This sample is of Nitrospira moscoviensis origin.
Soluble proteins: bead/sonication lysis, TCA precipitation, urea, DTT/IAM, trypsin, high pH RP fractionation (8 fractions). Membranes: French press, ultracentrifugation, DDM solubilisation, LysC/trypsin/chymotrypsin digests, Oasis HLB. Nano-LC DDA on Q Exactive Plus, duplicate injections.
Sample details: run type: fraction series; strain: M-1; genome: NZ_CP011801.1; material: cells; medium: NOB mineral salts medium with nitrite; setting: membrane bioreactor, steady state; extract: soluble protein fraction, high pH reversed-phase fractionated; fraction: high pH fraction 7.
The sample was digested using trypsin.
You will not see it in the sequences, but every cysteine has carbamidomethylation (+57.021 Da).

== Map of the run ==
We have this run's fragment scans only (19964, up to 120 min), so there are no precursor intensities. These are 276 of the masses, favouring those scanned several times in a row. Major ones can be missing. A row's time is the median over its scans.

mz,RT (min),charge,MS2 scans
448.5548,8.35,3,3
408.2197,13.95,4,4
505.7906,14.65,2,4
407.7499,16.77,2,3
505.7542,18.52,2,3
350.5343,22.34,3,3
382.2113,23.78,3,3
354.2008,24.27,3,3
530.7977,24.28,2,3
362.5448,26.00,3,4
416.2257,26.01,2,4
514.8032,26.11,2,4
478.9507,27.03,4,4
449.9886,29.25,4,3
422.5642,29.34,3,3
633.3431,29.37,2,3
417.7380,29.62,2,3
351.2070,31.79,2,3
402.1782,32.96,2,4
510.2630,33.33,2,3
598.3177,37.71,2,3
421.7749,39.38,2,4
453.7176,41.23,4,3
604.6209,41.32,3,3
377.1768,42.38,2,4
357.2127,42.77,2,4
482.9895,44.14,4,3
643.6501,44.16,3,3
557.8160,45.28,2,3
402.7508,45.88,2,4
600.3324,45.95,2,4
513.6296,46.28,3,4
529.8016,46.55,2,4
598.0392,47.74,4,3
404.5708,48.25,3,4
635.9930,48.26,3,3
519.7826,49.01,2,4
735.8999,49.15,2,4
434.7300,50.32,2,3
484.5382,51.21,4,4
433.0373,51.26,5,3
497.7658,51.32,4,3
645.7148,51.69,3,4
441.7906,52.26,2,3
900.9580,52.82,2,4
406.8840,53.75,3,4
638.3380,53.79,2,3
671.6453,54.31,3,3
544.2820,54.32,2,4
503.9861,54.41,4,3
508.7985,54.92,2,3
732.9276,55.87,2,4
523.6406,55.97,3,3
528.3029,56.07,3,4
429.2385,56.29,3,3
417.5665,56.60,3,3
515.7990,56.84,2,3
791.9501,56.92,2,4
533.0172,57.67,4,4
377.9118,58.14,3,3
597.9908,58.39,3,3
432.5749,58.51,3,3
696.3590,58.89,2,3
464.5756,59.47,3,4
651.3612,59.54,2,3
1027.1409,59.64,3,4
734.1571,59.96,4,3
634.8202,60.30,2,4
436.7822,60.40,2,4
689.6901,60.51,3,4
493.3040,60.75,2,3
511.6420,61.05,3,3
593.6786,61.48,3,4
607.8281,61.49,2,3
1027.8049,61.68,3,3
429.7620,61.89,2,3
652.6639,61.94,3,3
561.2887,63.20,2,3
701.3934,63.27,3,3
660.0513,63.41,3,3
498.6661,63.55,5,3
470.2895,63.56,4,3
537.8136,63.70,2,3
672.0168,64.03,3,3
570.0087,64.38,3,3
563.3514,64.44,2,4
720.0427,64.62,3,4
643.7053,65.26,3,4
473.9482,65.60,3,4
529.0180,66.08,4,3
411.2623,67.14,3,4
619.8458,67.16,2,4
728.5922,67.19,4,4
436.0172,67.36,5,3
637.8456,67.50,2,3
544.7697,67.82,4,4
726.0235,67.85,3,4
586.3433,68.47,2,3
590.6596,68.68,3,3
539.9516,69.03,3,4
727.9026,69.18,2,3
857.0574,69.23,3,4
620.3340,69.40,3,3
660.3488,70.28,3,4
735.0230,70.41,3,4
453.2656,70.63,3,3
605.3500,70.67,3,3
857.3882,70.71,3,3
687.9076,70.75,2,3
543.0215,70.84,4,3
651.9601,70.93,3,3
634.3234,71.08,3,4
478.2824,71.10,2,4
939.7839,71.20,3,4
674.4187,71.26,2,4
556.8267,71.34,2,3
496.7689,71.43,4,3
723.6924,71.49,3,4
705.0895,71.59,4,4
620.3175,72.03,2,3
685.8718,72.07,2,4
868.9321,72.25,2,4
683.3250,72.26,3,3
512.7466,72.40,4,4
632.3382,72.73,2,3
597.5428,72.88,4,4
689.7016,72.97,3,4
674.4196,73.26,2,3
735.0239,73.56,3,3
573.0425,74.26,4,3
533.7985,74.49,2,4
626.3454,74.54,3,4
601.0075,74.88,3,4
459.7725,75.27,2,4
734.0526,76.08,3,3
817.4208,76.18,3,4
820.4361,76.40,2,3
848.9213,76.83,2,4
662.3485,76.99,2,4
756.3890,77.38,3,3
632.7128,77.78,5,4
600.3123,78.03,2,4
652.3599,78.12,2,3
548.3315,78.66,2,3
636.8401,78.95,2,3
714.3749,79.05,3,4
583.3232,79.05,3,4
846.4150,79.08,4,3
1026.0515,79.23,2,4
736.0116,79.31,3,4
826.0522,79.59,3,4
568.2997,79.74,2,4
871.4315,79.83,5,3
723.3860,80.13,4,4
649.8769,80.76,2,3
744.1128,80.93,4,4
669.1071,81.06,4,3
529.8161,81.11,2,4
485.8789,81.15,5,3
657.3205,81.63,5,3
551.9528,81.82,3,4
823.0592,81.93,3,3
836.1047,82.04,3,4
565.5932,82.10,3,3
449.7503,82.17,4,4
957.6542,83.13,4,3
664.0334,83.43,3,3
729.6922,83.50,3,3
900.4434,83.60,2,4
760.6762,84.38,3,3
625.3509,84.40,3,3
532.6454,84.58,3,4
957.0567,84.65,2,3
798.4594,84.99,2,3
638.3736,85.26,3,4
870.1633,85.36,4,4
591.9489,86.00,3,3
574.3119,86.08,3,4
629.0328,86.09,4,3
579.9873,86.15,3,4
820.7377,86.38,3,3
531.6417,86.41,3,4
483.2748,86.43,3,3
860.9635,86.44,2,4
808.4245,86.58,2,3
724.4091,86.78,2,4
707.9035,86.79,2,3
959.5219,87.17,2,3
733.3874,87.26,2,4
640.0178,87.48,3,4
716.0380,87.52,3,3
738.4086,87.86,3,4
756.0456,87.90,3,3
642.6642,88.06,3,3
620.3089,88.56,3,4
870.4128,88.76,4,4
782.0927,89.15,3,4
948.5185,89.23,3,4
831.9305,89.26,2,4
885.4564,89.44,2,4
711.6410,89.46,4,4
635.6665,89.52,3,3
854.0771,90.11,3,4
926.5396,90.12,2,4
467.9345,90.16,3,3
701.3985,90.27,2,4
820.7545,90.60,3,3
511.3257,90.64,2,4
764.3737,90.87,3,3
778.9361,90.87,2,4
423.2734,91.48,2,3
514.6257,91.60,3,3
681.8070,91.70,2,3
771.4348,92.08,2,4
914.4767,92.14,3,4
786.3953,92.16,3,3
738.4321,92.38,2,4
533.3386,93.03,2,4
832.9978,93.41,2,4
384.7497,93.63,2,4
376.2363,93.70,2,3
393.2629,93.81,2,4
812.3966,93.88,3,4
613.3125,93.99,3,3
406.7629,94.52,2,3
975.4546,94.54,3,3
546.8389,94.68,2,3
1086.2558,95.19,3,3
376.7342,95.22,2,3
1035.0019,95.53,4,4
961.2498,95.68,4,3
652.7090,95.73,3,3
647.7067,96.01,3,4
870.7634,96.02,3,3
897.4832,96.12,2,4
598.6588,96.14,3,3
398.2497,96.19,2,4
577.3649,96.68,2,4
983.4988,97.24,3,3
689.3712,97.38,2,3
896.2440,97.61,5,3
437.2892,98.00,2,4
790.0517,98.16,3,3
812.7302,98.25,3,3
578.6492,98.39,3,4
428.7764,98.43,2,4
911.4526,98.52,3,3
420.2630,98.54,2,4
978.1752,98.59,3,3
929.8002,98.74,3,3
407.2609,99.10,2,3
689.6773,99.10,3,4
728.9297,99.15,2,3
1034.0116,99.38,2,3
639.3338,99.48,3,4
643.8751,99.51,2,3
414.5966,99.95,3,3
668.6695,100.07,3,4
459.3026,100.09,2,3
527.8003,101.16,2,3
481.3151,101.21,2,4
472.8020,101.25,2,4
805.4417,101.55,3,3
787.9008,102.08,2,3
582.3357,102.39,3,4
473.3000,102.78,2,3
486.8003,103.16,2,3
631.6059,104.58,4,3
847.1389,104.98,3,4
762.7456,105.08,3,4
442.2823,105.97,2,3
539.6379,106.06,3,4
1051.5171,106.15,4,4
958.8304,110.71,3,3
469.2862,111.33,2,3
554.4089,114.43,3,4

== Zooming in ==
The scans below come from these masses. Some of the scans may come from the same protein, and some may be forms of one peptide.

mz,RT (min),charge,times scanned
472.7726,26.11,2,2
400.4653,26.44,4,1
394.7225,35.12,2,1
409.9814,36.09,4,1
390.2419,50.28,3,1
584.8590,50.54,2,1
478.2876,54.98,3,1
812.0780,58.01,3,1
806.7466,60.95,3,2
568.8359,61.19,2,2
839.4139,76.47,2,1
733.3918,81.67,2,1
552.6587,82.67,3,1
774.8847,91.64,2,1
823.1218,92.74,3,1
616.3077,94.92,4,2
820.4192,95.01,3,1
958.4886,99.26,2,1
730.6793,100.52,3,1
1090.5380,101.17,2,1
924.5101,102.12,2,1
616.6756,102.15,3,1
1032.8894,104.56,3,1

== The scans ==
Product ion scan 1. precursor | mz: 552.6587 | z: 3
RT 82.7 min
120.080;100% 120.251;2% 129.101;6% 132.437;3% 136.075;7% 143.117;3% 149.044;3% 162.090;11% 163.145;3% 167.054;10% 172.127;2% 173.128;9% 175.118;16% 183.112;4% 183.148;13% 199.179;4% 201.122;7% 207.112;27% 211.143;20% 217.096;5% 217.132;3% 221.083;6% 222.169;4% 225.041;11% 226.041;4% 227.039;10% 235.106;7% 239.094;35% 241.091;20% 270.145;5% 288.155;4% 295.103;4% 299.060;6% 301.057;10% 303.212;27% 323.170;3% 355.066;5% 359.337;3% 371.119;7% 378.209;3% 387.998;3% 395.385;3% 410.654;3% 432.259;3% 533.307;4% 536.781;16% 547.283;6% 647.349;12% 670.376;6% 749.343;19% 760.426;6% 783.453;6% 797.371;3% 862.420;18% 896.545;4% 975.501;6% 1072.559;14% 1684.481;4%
Annotation:
175.12  y1 +R
432.26  y4 +TGV
533.31  y5 +T
647.35  y6 +N
760.43  y7 +L
670.38  b6
783.45  b7 +L
896.55  b8 +L
Suggested sequence: KELLADLLLNTTGVR
P(correct): 90%
Another precursor seems to contribute: FSLSFPLLSDEDKR/3 at m/z 551.95, with b2 235.11, y2 303.21, y4 547.28, y6 749.34, y7 862.42, y9 1072.56

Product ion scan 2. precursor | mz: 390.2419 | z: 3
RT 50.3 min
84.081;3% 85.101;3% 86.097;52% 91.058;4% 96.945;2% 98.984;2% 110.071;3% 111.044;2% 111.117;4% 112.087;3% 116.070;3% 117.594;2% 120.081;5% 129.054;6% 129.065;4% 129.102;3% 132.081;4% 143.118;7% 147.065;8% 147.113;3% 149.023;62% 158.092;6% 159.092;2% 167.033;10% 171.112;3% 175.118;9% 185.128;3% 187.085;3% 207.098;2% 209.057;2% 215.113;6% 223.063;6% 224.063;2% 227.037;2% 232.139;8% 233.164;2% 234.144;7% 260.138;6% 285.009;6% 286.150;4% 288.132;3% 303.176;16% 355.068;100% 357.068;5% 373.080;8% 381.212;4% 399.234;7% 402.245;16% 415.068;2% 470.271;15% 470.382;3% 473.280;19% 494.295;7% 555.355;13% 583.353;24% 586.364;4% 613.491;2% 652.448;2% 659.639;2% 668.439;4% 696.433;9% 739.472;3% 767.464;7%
Annotation:
175.12  y1 +R
232.14  y2 +G
303.18  y3 +A
402.25  y4 +V
473.28  y5 +A
586.36  y6 +L
399.23  b3 +RLE
470.27  b4 +A
583.35  b5 +L
696.43  b6 +L
767.46  b7 +A
158.09  y1-NH3
215.11  y2-NH3
286.15  y3-NH3
555.36  a5
668.44  a6
86.10  imm. L/I
112.09  imm. R-NH3
Suggested sequence: RLEALLAVAGR
P(correct): 99%

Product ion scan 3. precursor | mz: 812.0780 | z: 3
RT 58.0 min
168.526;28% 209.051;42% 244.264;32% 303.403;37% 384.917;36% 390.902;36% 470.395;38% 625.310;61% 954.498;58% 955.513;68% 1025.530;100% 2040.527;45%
Annotation:
954.50  y8
1025.53  y9 +A
625.31  b5
Suggested sequence: VM[+15.9949]IHQPLGGFQGQATEIDIHAR
P(correct): 60%

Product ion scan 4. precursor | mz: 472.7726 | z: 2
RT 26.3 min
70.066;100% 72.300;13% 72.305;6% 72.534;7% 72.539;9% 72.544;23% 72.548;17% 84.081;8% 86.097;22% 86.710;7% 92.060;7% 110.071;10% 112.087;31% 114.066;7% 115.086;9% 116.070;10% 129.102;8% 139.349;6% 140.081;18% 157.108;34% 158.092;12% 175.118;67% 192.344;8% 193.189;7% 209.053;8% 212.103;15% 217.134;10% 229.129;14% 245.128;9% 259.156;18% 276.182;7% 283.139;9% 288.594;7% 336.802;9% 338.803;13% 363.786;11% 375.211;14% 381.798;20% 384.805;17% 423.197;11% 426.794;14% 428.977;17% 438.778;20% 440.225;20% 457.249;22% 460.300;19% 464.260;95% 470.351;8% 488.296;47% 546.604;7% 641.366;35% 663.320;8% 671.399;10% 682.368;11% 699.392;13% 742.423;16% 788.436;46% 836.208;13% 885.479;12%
Annotation:
175.12  y1 +R
457.25  y4 +PNA
229.13  y4^2
641.37  y6 +AL
788.44  y7 +F
375.21  b3 +RFA
488.30  b4 +L
699.39  b6 +PN
157.11  y1-H2O
158.09  y1-NH3
440.23  y4-NH3
682.37  b6-NH3
276.18  a2
460.30  a4
671.40  a6
464.26  precursor-NH3^2
212.10  int(PN)
283.14  int(PNA)
70.07  imm. P
86.10  imm. L/I
112.09  imm. R-NH3
Suggested sequence: RFALPNAR
P(correct): 99%

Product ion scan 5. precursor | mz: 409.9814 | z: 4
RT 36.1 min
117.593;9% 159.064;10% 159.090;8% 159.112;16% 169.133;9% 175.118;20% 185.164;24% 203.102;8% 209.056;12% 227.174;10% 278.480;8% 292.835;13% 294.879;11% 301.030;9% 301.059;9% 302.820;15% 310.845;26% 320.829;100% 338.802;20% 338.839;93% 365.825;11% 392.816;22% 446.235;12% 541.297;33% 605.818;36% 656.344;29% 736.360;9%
Annotation:
175.12  y1 +R
446.24  y4 +PSS
541.30  y10^2
605.82  y11^2 +E
656.34  y12^2 +T
185.16  a2
Suggested sequence: VLLTEASAHLRPSSR
P(correct): 90%

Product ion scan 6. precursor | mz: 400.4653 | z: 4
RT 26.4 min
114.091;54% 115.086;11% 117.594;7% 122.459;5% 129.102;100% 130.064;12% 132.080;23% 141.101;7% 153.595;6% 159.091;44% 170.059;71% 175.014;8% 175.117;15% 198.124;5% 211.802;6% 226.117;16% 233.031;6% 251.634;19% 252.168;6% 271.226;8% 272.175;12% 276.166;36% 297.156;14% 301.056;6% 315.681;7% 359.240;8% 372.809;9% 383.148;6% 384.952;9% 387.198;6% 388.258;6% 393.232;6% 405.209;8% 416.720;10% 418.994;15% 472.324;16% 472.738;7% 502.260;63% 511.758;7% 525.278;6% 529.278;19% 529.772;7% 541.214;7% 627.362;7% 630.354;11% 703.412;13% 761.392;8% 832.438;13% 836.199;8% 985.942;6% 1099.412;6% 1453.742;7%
Annotation:
175.12  y1 +R
276.17  y2 +T
405.21  y3 +E
502.26  y4 +P
251.63  y4^2
630.35  y5 +K
315.68  y5^2
761.39  y6 +M
832.44  y7 +A
416.72  y7^2
529.28  y9^2 +PQ
387.20  y3-H2O
525.28  b4-NH3
272.18  a2
297.16  int(PQA)
159.09  imm. W
Suggested sequence: WIKNPQAMKPETR
P(correct): 99%

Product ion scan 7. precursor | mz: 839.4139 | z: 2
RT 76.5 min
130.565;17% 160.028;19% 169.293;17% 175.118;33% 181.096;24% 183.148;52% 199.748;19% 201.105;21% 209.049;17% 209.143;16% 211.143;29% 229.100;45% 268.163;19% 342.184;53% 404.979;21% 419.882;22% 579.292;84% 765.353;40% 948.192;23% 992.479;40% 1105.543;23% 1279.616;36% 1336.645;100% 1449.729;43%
Annotation:
175.12  y1 +R
579.29  y5
765.35  y7 +AD
992.48  y9 +NL
1279.62  y12 +SSL
1336.65  y13 +G
1449.73  y14 +I
229.10  b2 +MP
342.18  b3 +I
201.11  a2
183.15  int(PI-CO)
211.14  int(PI)
268.16  int(PIG)
Suggested sequence: MPIGSSLNLADVSSMR
P(correct): 90%

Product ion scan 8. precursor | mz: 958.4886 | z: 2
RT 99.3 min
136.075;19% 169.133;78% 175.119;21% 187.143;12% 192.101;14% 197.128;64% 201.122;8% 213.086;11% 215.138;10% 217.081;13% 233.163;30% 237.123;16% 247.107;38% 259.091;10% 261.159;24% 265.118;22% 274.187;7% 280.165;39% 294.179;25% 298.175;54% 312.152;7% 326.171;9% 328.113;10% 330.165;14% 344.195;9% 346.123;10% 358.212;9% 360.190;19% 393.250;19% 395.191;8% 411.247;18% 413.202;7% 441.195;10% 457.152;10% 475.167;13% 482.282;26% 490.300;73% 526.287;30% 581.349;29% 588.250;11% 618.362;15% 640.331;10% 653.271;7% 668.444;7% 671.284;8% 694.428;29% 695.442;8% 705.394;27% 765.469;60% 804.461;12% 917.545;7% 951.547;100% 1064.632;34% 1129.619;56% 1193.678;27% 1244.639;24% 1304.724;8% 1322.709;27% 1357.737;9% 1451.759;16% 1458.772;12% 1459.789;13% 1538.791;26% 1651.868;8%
Annotation:
175.12  y1 +R
274.19  y2 +V
411.25  y3 +H
482.28  y4 +A
581.35  y5 +V
694.43  y6 +I
765.47  y7 +A
951.55  y8 +W
1064.63  y9 +I
1193.68  y10 +E
1322.71  y11 +E
1451.76  y12 +E
1538.79  y13 +S
1651.87  y14 +L
265.12  b2 +YT
247.11  b2-H2O
360.19  b3-H2O
237.12  a2
312.15  int(LSE-H2O)
328.11  int(SEE-H2O)
330.17  int(LSE)
346.12  int(SEE)
475.17  int(SEEE)
136.08  imm. Y
Suggested sequence: YTLSEEEIWAIVAHVR
P(correct): 90%
Another precursor seems to contribute: FLPVTIDPDIVSGAPVFK/2 at m/z 958.03, with b2 261.16, y2 294.18, b3 358.21, y3 393.25, y4 490.30, y6 618.36, y7 705.39, y8 804.46, y9 917.55, y11 1129.62, y13 1357.74, y14 1458.77

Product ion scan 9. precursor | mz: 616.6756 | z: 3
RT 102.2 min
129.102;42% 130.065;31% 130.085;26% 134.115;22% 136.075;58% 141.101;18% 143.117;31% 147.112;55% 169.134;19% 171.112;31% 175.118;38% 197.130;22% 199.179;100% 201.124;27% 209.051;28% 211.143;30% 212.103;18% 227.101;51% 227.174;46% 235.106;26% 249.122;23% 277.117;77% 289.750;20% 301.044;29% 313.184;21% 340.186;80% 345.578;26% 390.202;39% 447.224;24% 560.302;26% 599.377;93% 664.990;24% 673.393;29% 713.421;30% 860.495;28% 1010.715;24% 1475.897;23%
Annotation:
147.11  y1 +K
599.38  y5
713.42  y6 +N
860.50  y7 +F
227.17  b2 +II
673.39  b6
129.10  y1-H2O
130.09  y1-NH3
199.18  a2
340.19  int(PEL)
390.20  int(IFE)
447.22  int(FELG)
Suggested sequence: IIFELGLSDFNPELIK
P(correct): 90%

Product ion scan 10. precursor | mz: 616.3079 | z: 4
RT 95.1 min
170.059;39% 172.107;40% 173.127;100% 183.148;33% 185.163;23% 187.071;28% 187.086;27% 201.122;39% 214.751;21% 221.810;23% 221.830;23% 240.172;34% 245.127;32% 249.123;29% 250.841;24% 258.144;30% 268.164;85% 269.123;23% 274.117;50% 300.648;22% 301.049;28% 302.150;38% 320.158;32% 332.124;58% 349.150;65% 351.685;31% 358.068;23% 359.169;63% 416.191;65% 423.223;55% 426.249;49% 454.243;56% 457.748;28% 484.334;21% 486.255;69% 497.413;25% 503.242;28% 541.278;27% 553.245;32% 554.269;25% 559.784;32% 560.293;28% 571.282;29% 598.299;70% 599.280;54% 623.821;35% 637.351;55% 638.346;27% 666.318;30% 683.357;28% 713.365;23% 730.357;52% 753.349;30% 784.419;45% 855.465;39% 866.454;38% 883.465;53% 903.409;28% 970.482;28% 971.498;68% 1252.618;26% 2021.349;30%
Annotation:
423.22  y3 +FEK
637.35  y5 +TL
784.42  y6 +F
855.47  y7 +A
970.48  y8 +D
503.24  b4
730.36  b6 +QV
457.75  b8^2 +LA
971.50  b9 +G
486.26  b9^2
559.78  b10^2 +F
623.82  b12^2 +AG
258.14  y2-H2O
598.30  y11-H2O^2
1252.62  y12-H2O
302.15  int(AFT-H2O)
320.16  int(AFT)
Suggested sequence: LHHDQVLAGFAGATADAFTLFEK as its M+3 isotope
P(correct): 90%

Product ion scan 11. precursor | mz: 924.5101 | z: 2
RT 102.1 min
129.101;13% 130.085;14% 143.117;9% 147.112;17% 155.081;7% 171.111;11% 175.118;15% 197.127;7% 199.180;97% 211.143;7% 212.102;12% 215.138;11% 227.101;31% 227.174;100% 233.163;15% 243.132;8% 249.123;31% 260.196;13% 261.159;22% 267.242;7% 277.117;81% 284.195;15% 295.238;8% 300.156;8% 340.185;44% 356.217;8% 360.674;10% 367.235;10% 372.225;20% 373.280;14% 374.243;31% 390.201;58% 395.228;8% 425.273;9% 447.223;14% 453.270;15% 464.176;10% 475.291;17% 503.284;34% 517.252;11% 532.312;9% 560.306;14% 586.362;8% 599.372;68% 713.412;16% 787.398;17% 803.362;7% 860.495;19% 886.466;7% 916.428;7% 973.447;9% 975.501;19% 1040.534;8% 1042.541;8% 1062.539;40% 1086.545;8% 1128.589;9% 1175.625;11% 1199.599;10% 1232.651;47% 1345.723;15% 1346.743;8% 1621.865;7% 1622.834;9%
The same neutral mass as scan 9, in a different charge state and at about the same time. Recurring here: that scan's b2, y1, y5, y6 and y7.
Annotation:
147.11  y1 +K
260.20  y2 +I
373.28  y3 +L
599.37  y5 +PE
713.41  y6 +N
860.50  y7 +F
975.50  y8 +D
1062.54  y9 +S
1175.63  y10 +L
1232.65  y11 +G
1345.72  y12 +L
1621.87  y14 +FE
227.17  b2 +II
374.24  b3 +F
503.28  b4 +E
129.10  y1-H2O
130.09  y1-NH3
199.18  a2
475.29  a4
143.12  int(LG-CO)
171.11  int(LG)
212.10  int(NP)
215.14  int(EL-CO)
227.10  int(PE)
233.16  int(IF-CO)
243.13  int(EL)
249.12  int(FE-CO)
261.16  int(IF)
277.12  int(FE)
284.20  int(LGL)
300.16  int(ELG)
340.19  int(PEL)
356.22  int(ELI)
390.20  int(IFE)
447.22  int(FELG)
453.27  int(PELI)
464.18  int(SDFN)
Suggested sequence: IIFELGLSDFNPELIK
P(correct): 99%

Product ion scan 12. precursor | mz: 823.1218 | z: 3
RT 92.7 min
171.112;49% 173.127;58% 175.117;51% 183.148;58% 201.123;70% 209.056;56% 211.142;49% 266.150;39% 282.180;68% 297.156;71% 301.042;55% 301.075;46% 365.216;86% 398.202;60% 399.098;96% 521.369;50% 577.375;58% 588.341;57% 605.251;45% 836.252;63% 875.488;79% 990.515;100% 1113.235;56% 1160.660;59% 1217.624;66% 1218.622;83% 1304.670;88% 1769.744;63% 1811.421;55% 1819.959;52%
Annotation:
175.12  y1 +R
588.34  y6
875.49  y9 +STV
990.52  y10 +D
1304.67  y14
201.12  b2 +TV
398.20  b4-H2O
173.13  a2
266.15  int(PPA)
365.22  int(VPPA)
Suggested sequence: TVQSVPPAVVLASGGLDSTVTAAVAR as its M+1 isotope
P(correct): 60%

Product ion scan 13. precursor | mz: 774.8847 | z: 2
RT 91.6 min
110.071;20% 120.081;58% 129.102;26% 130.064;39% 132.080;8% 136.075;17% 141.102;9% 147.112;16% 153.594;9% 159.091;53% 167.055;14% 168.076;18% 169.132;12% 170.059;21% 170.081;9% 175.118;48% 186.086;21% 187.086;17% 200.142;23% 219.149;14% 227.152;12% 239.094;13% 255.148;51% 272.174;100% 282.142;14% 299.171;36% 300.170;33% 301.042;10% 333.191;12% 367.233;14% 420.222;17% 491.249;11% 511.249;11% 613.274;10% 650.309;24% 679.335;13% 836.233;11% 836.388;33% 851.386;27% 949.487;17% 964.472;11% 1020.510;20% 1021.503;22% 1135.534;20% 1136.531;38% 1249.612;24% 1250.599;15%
Annotation:
147.11  y1 +K
333.19  y2 +W
420.22  y3 +S
679.34  y6 +STA
851.39  y8 +GD
964.47  y9 +L
511.25  y10^2 +G
1249.61  y12 +LD
300.17  b2 +WL
129.10  y1-H2O
272.17  a2
159.09  imm. W
Suggested sequence: WLLDGLGDSTASWK
P(correct): 99%

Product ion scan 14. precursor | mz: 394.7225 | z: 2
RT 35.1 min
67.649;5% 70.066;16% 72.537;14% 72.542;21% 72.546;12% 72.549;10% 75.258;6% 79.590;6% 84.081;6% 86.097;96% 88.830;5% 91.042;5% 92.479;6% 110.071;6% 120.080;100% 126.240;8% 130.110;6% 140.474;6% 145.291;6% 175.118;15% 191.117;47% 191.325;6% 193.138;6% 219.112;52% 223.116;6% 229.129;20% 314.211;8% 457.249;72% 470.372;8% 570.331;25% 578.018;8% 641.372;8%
Relative to scan 4, the neutral mass is about 156.10 Da lighter. The peaks in common include that scan's y1, y4, y4^2 and y6. Shifted by that mass: scan 4's b3 to 219.11 (b2 here).
Annotation:
175.12  y1 +R
457.25  y4 +PNA
229.13  y4^2
570.33  y5 +L
641.37  y6 +A
219.11  b2 +FA
191.12  a2
70.07  imm. P
86.10  imm. L/I
120.08  imm. F
Suggested sequence: FALPNAR
P(correct): 98%

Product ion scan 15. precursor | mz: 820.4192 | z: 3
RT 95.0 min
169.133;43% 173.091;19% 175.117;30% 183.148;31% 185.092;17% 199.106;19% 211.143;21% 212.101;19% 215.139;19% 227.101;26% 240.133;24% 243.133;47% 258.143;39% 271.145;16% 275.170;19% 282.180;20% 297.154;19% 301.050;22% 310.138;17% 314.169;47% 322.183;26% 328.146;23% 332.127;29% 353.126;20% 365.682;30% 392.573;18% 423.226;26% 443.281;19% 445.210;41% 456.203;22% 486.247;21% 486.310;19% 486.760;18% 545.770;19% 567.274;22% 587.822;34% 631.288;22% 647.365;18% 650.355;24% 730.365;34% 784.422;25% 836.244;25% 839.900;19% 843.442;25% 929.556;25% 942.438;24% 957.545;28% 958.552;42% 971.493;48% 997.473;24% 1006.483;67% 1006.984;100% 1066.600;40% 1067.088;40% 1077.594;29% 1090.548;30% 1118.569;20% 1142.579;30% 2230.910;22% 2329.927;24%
Annotation:
423.23  y3 +FEK
784.42  y6 +FTL
1142.58  y10
631.29  b5
730.37  b6 +V
365.68  b6^2
843.44  b7 +L
971.49  b9 +AG
486.25  b9^2
1118.57  b10 +F
258.14  y2-H2O
Suggested sequence: LHHDQVLAGFAGATADAFTLFEK
P(correct): 90%

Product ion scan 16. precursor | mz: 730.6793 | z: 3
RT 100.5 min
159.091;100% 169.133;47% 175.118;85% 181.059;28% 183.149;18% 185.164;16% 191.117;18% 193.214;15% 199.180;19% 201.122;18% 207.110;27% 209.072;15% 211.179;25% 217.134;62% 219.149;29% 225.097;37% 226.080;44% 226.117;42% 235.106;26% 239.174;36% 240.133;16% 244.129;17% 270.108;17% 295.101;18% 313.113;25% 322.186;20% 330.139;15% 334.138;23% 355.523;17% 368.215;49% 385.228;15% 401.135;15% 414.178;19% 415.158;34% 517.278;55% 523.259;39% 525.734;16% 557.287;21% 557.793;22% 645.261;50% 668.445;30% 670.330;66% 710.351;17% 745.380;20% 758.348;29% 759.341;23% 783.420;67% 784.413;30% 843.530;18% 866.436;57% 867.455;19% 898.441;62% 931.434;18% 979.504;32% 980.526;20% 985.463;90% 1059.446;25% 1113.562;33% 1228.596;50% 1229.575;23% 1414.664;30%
Annotation:
175.12  y1 +R
322.19  y2 +F
523.26  y4 +NS
670.33  y5 +F
783.42  y6 +I
898.44  y7 +D
985.46  y8 +S
1113.56  y9 +K
557.29  y9^2
1228.60  y10 +D
1414.66  y11 +W
330.14  b3 +QNS
225.10  b2-H2O
226.08  b2-NH3
313.11  b3-NH3
645.26  b6-H2O
758.35  b7-H2O
1059.45  b9-H2O
207.11  int(SF-CO)
235.11  int(SF)
244.13  int(DK)
334.14  int(FAD)
159.09  imm. W
557.79  y9^2 13C
Suggested sequence: QNSFADLWDKSDIFNSFR
P(correct): 99%

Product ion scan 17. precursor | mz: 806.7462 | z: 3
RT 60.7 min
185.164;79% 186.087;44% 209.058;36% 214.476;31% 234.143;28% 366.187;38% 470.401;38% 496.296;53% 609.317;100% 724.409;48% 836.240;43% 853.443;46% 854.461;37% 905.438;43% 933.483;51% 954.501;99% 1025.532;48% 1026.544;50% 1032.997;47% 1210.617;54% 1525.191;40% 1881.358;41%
Annotation:
496.30  y4
724.41  y6 +ID
853.44  y7 +E
954.50  y8 +T
1025.53  y9 +A
1210.62  y11 +GQ
609.32  b5
933.48  b9
366.19  y3-NH3
186.09  int(QG)
1026.54  y9 13C
Suggested sequence: VMIHQPLGGFQGQATEIDIHAR
P(correct): 90%

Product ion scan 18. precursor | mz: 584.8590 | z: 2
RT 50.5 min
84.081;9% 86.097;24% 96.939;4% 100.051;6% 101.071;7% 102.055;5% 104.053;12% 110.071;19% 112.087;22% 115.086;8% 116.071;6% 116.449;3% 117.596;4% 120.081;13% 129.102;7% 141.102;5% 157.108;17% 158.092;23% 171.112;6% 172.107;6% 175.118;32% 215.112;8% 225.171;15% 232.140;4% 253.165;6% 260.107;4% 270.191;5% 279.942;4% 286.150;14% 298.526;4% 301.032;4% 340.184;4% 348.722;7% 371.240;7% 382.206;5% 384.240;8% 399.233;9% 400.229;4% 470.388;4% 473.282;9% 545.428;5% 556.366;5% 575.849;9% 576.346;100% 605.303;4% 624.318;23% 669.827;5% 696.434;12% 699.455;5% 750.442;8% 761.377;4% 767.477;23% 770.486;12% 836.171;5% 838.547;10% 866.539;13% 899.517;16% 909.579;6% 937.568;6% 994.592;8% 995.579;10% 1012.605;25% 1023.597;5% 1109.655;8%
Same neutral mass as scan 2, at another charge and at about the same time. Recurring here: scan 2's b3, b6, b7, y1, y2 and y5.
Annotation:
175.12  y1 +R
232.14  y2 +G
473.28  y5 +AVA
699.46  y7 +LL
770.49  y8 +A
899.52  y9 +E
1012.61  y10 +L
270.19  b2 +RL
399.23  b3 +E
696.43  b6 +ALL
348.72  b6^2
767.48  b7 +A
384.24  b7^2
866.54  b8 +V
937.57  b9 +A
994.59  b10 +G
157.11  y1-H2O
158.09  y1-NH3
215.11  y2-NH3
286.15  y3-NH3
995.58  y10-NH3
253.17  b2-NH3
382.21  b3-NH3
750.44  b7-NH3
371.24  a3
838.55  a8
909.58  a9
575.85  precursor-H2O^2
576.35  precursor-NH3^2
171.11  int(AV)
86.10  imm. L/I
102.06  imm. E
112.09  imm. R-NH3
Suggested sequence: RLEALLAVAGR
P(correct): 99%

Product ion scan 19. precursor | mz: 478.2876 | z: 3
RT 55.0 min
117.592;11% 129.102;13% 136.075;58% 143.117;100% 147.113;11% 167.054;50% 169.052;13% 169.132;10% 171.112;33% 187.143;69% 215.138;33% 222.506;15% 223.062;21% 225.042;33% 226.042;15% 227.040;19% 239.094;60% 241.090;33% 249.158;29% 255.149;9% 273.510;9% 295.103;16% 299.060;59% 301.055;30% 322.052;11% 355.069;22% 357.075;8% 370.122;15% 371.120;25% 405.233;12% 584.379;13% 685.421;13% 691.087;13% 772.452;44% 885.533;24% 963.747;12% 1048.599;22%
Annotation:
147.11  y1 +K
584.38  y5
685.42  y6 +T
772.45  y7 +S
885.53  y8 +L
1048.60  y9 +Y
171.11  b2 +AV
129.10  y1-H2O
143.12  a2
136.08  imm. Y
Suggested sequence: AVTLYLSTLRAPK
P(correct): 90%

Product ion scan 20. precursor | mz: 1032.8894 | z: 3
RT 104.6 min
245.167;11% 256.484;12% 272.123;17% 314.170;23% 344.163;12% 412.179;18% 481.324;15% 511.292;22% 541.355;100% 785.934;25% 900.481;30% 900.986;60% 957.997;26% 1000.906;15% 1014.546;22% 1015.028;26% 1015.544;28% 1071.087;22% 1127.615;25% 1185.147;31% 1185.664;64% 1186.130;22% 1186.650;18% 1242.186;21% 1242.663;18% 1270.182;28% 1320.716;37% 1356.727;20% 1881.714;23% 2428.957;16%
Annotation:
541.36  y4
900.48  y16^2
958.00  y17^2 +D
1014.55  y18^2 +I
1071.09  y19^2 +I
1127.62  y20^2 +L
1185.15  y21^2 +D
1270.18  y23^2 +GI
1320.72  y24^2 +T
314.17  b3 +AIE
272.12  int(EAA)
900.99  y16^2 13C
Suggested sequence: AIEAATGIDLIIDETPEAVIISGFDPLRR as its M+1 isotope
P(correct): 90%

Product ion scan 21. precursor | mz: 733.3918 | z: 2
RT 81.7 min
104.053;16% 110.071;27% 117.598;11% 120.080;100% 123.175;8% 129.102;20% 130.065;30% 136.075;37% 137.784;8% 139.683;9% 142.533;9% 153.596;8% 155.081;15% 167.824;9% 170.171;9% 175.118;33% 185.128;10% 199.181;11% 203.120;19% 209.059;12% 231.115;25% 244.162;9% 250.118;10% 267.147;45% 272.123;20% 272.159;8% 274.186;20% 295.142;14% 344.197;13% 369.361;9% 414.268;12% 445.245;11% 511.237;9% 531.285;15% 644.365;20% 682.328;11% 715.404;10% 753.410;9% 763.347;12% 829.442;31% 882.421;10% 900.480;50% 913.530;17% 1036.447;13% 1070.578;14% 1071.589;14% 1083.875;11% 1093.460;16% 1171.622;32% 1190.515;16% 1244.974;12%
Annotation:
175.12  y1 +R
274.19  y2 +V
531.29  y4 +QE
644.37  y5 +L
715.40  y6 +A
829.44  y7 +N
900.48  y8 +A
1070.58  y10 +GI
1171.62  y11 +T
295.14  b2 +FF
267.15  a2
185.13  int(IA)
272.16  int(TGI)
120.08  imm. F
1071.59  y10 13C
Suggested sequence: FFTGIANALQEVR
P(correct): 99%

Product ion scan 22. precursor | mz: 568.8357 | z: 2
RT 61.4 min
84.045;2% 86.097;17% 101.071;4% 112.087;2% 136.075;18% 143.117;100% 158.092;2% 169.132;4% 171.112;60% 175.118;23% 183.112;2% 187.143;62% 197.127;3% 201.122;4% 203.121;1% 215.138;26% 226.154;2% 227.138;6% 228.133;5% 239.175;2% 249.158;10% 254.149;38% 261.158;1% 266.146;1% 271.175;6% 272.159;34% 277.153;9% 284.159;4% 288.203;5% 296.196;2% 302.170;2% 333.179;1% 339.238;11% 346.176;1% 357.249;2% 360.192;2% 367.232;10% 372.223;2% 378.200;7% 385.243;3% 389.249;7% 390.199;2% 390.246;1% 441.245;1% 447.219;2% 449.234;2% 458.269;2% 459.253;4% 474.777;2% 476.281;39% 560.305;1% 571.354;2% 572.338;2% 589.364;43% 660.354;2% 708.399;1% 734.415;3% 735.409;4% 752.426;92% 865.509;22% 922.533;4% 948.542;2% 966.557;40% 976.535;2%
Against scan 19, this peptide measures about 296.18 Da lighter. Shared peaks include scan 19's b2. Shifted by that mass: scan 19's y5 to 288.20 (y2 here), y7 to 476.28 (y4 here), y9 to 752.43 (y6 here).
Annotation:
175.12  y1 +R
288.20  y2 +L
389.25  y3 +T
476.28  y4 +S
589.36  y5 +L
752.43  y6 +Y
865.51  y7 +L
966.56  y8 +T
171.11  b2 +AV
272.16  b3 +T
385.24  b4 +L
158.09  y1-NH3
271.18  y2-NH3
372.22  y3-NH3
458.27  y4-H2O
459.25  y4-NH3
571.35  y5-H2O
572.34  y5-NH3
734.42  y6-H2O
948.54  y8-H2O
474.78  y8-H2O^2
254.15  b3-H2O
367.23  b4-H2O
143.12  a2
357.25  a4
183.11  int(VT-H2O)
187.14  int(TL-CO)
197.13  int(TL-H2O)
201.12  int(VT)
215.14  int(TL)
249.16  int(LY-CO)
277.15  int(LY)
284.16  int(LST-H2O)
302.17  int(LST)
360.19  int(TLY-H2O)
378.20  int(TLY)
86.10  imm. L/I
112.09  imm. R-NH3
136.08  imm. Y
Suggested sequence: AVTLYLSTLR
P(correct): 99%

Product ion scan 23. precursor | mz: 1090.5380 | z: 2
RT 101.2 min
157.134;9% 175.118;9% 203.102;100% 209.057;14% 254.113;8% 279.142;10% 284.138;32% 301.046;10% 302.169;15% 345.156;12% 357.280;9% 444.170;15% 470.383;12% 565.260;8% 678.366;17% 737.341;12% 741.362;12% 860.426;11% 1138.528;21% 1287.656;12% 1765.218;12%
Annotation:
203.10  y2 +PS
302.17  y3 +V
678.37  b6
1138.53  b10
284.14  int(PW)
444.17  int(PWC)
Suggested sequence: KFASMIEETTPWCLALVPS
P(correct): 60%

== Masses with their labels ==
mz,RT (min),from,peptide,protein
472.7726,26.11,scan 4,RFALPNAR,clpP
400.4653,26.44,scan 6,WIKNPQAMKPETR,Putative dihem cytochrome c (A0A0K2G990)
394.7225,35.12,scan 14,FALPNAR,clpP
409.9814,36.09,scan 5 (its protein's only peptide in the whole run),VLLTEASAHLRPSSR,"Putative ABC-type transport system, ATPase component (A0A0K2GHL6) (rests on one peptide)"
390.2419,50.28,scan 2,RLEALLAVAGR,hslV
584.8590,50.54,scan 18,RLEALLAVAGR,hslV
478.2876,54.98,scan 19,AVTLYLSTLRAPK,Putative dihem cytochrome c (A0A0K2G990)
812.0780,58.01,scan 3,VM[+15.9949]IHQPLGGFQGQATEIDIHAR (uncertain),"clpP, if the peptide is right"
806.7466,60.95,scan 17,VMIHQPLGGFQGQATEIDIHAR,clpP
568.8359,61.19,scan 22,AVTLYLSTLR,Putative dihem cytochrome c (A0A0K2G990)
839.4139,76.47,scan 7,MPIGSSLNLADVSSMR,Uncharacterized protein (A0A0K2G6Z1)
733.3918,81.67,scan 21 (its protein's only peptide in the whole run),FFTGIANALQEVR,Putative Steroid Delta-isomerase (A0A0K2GE06) (rests on one peptide)
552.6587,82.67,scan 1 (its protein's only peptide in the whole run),KELLADLLLNTTGVR,rlmI (rests on one peptide)
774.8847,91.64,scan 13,WLLDGLGDSTASWK,Phosphodiesterase/alkaline phosphatase D (A0A0K2G8U6)
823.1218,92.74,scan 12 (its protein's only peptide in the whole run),TVQSVPPAVVLASGGLDSTVTAAVAR as its M+1 isotope (uncertain),"queC, if the peptide is right (rests on one peptide)"
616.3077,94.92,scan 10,LHHDQVLAGFAGATADAFTLFEK as its M+3 isotope,hslV
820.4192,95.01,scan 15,LHHDQVLAGFAGATADAFTLFEK,hslV
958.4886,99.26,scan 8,YTLSEEEIWAIVAHVR,Putative dihem cytochrome c (A0A0K2G990)
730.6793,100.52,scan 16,QNSFADLWDKSDIFNSFR,"Putative Radical SAM superfamily protein, Coenzyme PQQ synthesis protein E (A0A0K2G7K8)"
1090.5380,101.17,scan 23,KFASMIEETTPWCLALVPS (uncertain),"Uncharacterized protein (A0A0K2G6Z1), if the peptide is right"
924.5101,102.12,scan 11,IIFELGLSDFNPELIK,rny
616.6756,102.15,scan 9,IIFELGLSDFNPELIK,rny
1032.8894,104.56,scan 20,AIEAATGIDLIIDETPEAVIISGFDPLRR as its M+1 isotope,rny

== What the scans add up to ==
- Scans 2, 10, 15 and 18: 2 peptides of ATP-dependent protease subunit HslV (hslV, A0A0K2G6S8). These scans cover residues 42-64 and 95-105 of its 178 residues.
- Scans 4, 14 and 17: 3 peptides of ATP-dependent Clp protease proteolytic subunit (clpP, A0A0K2G6Z7). These scans cover residues 111-140 of its 210 residues. Scan 3 may belong here too.
- Scans 6, 8, 19 and 22: 4 peptides of Putative dihem cytochrome c (NITMOv2_0741, A0A0K2G990). These scans cover residues 116-131, 285-297 and 310-322 of its 333 residues.
- Scans 9, 11 and 20: 2 peptides of Ribonuclease Y (rny, A0A0K2GHX4). These scans cover residues 248-276 and 319-334 of its 533 residues.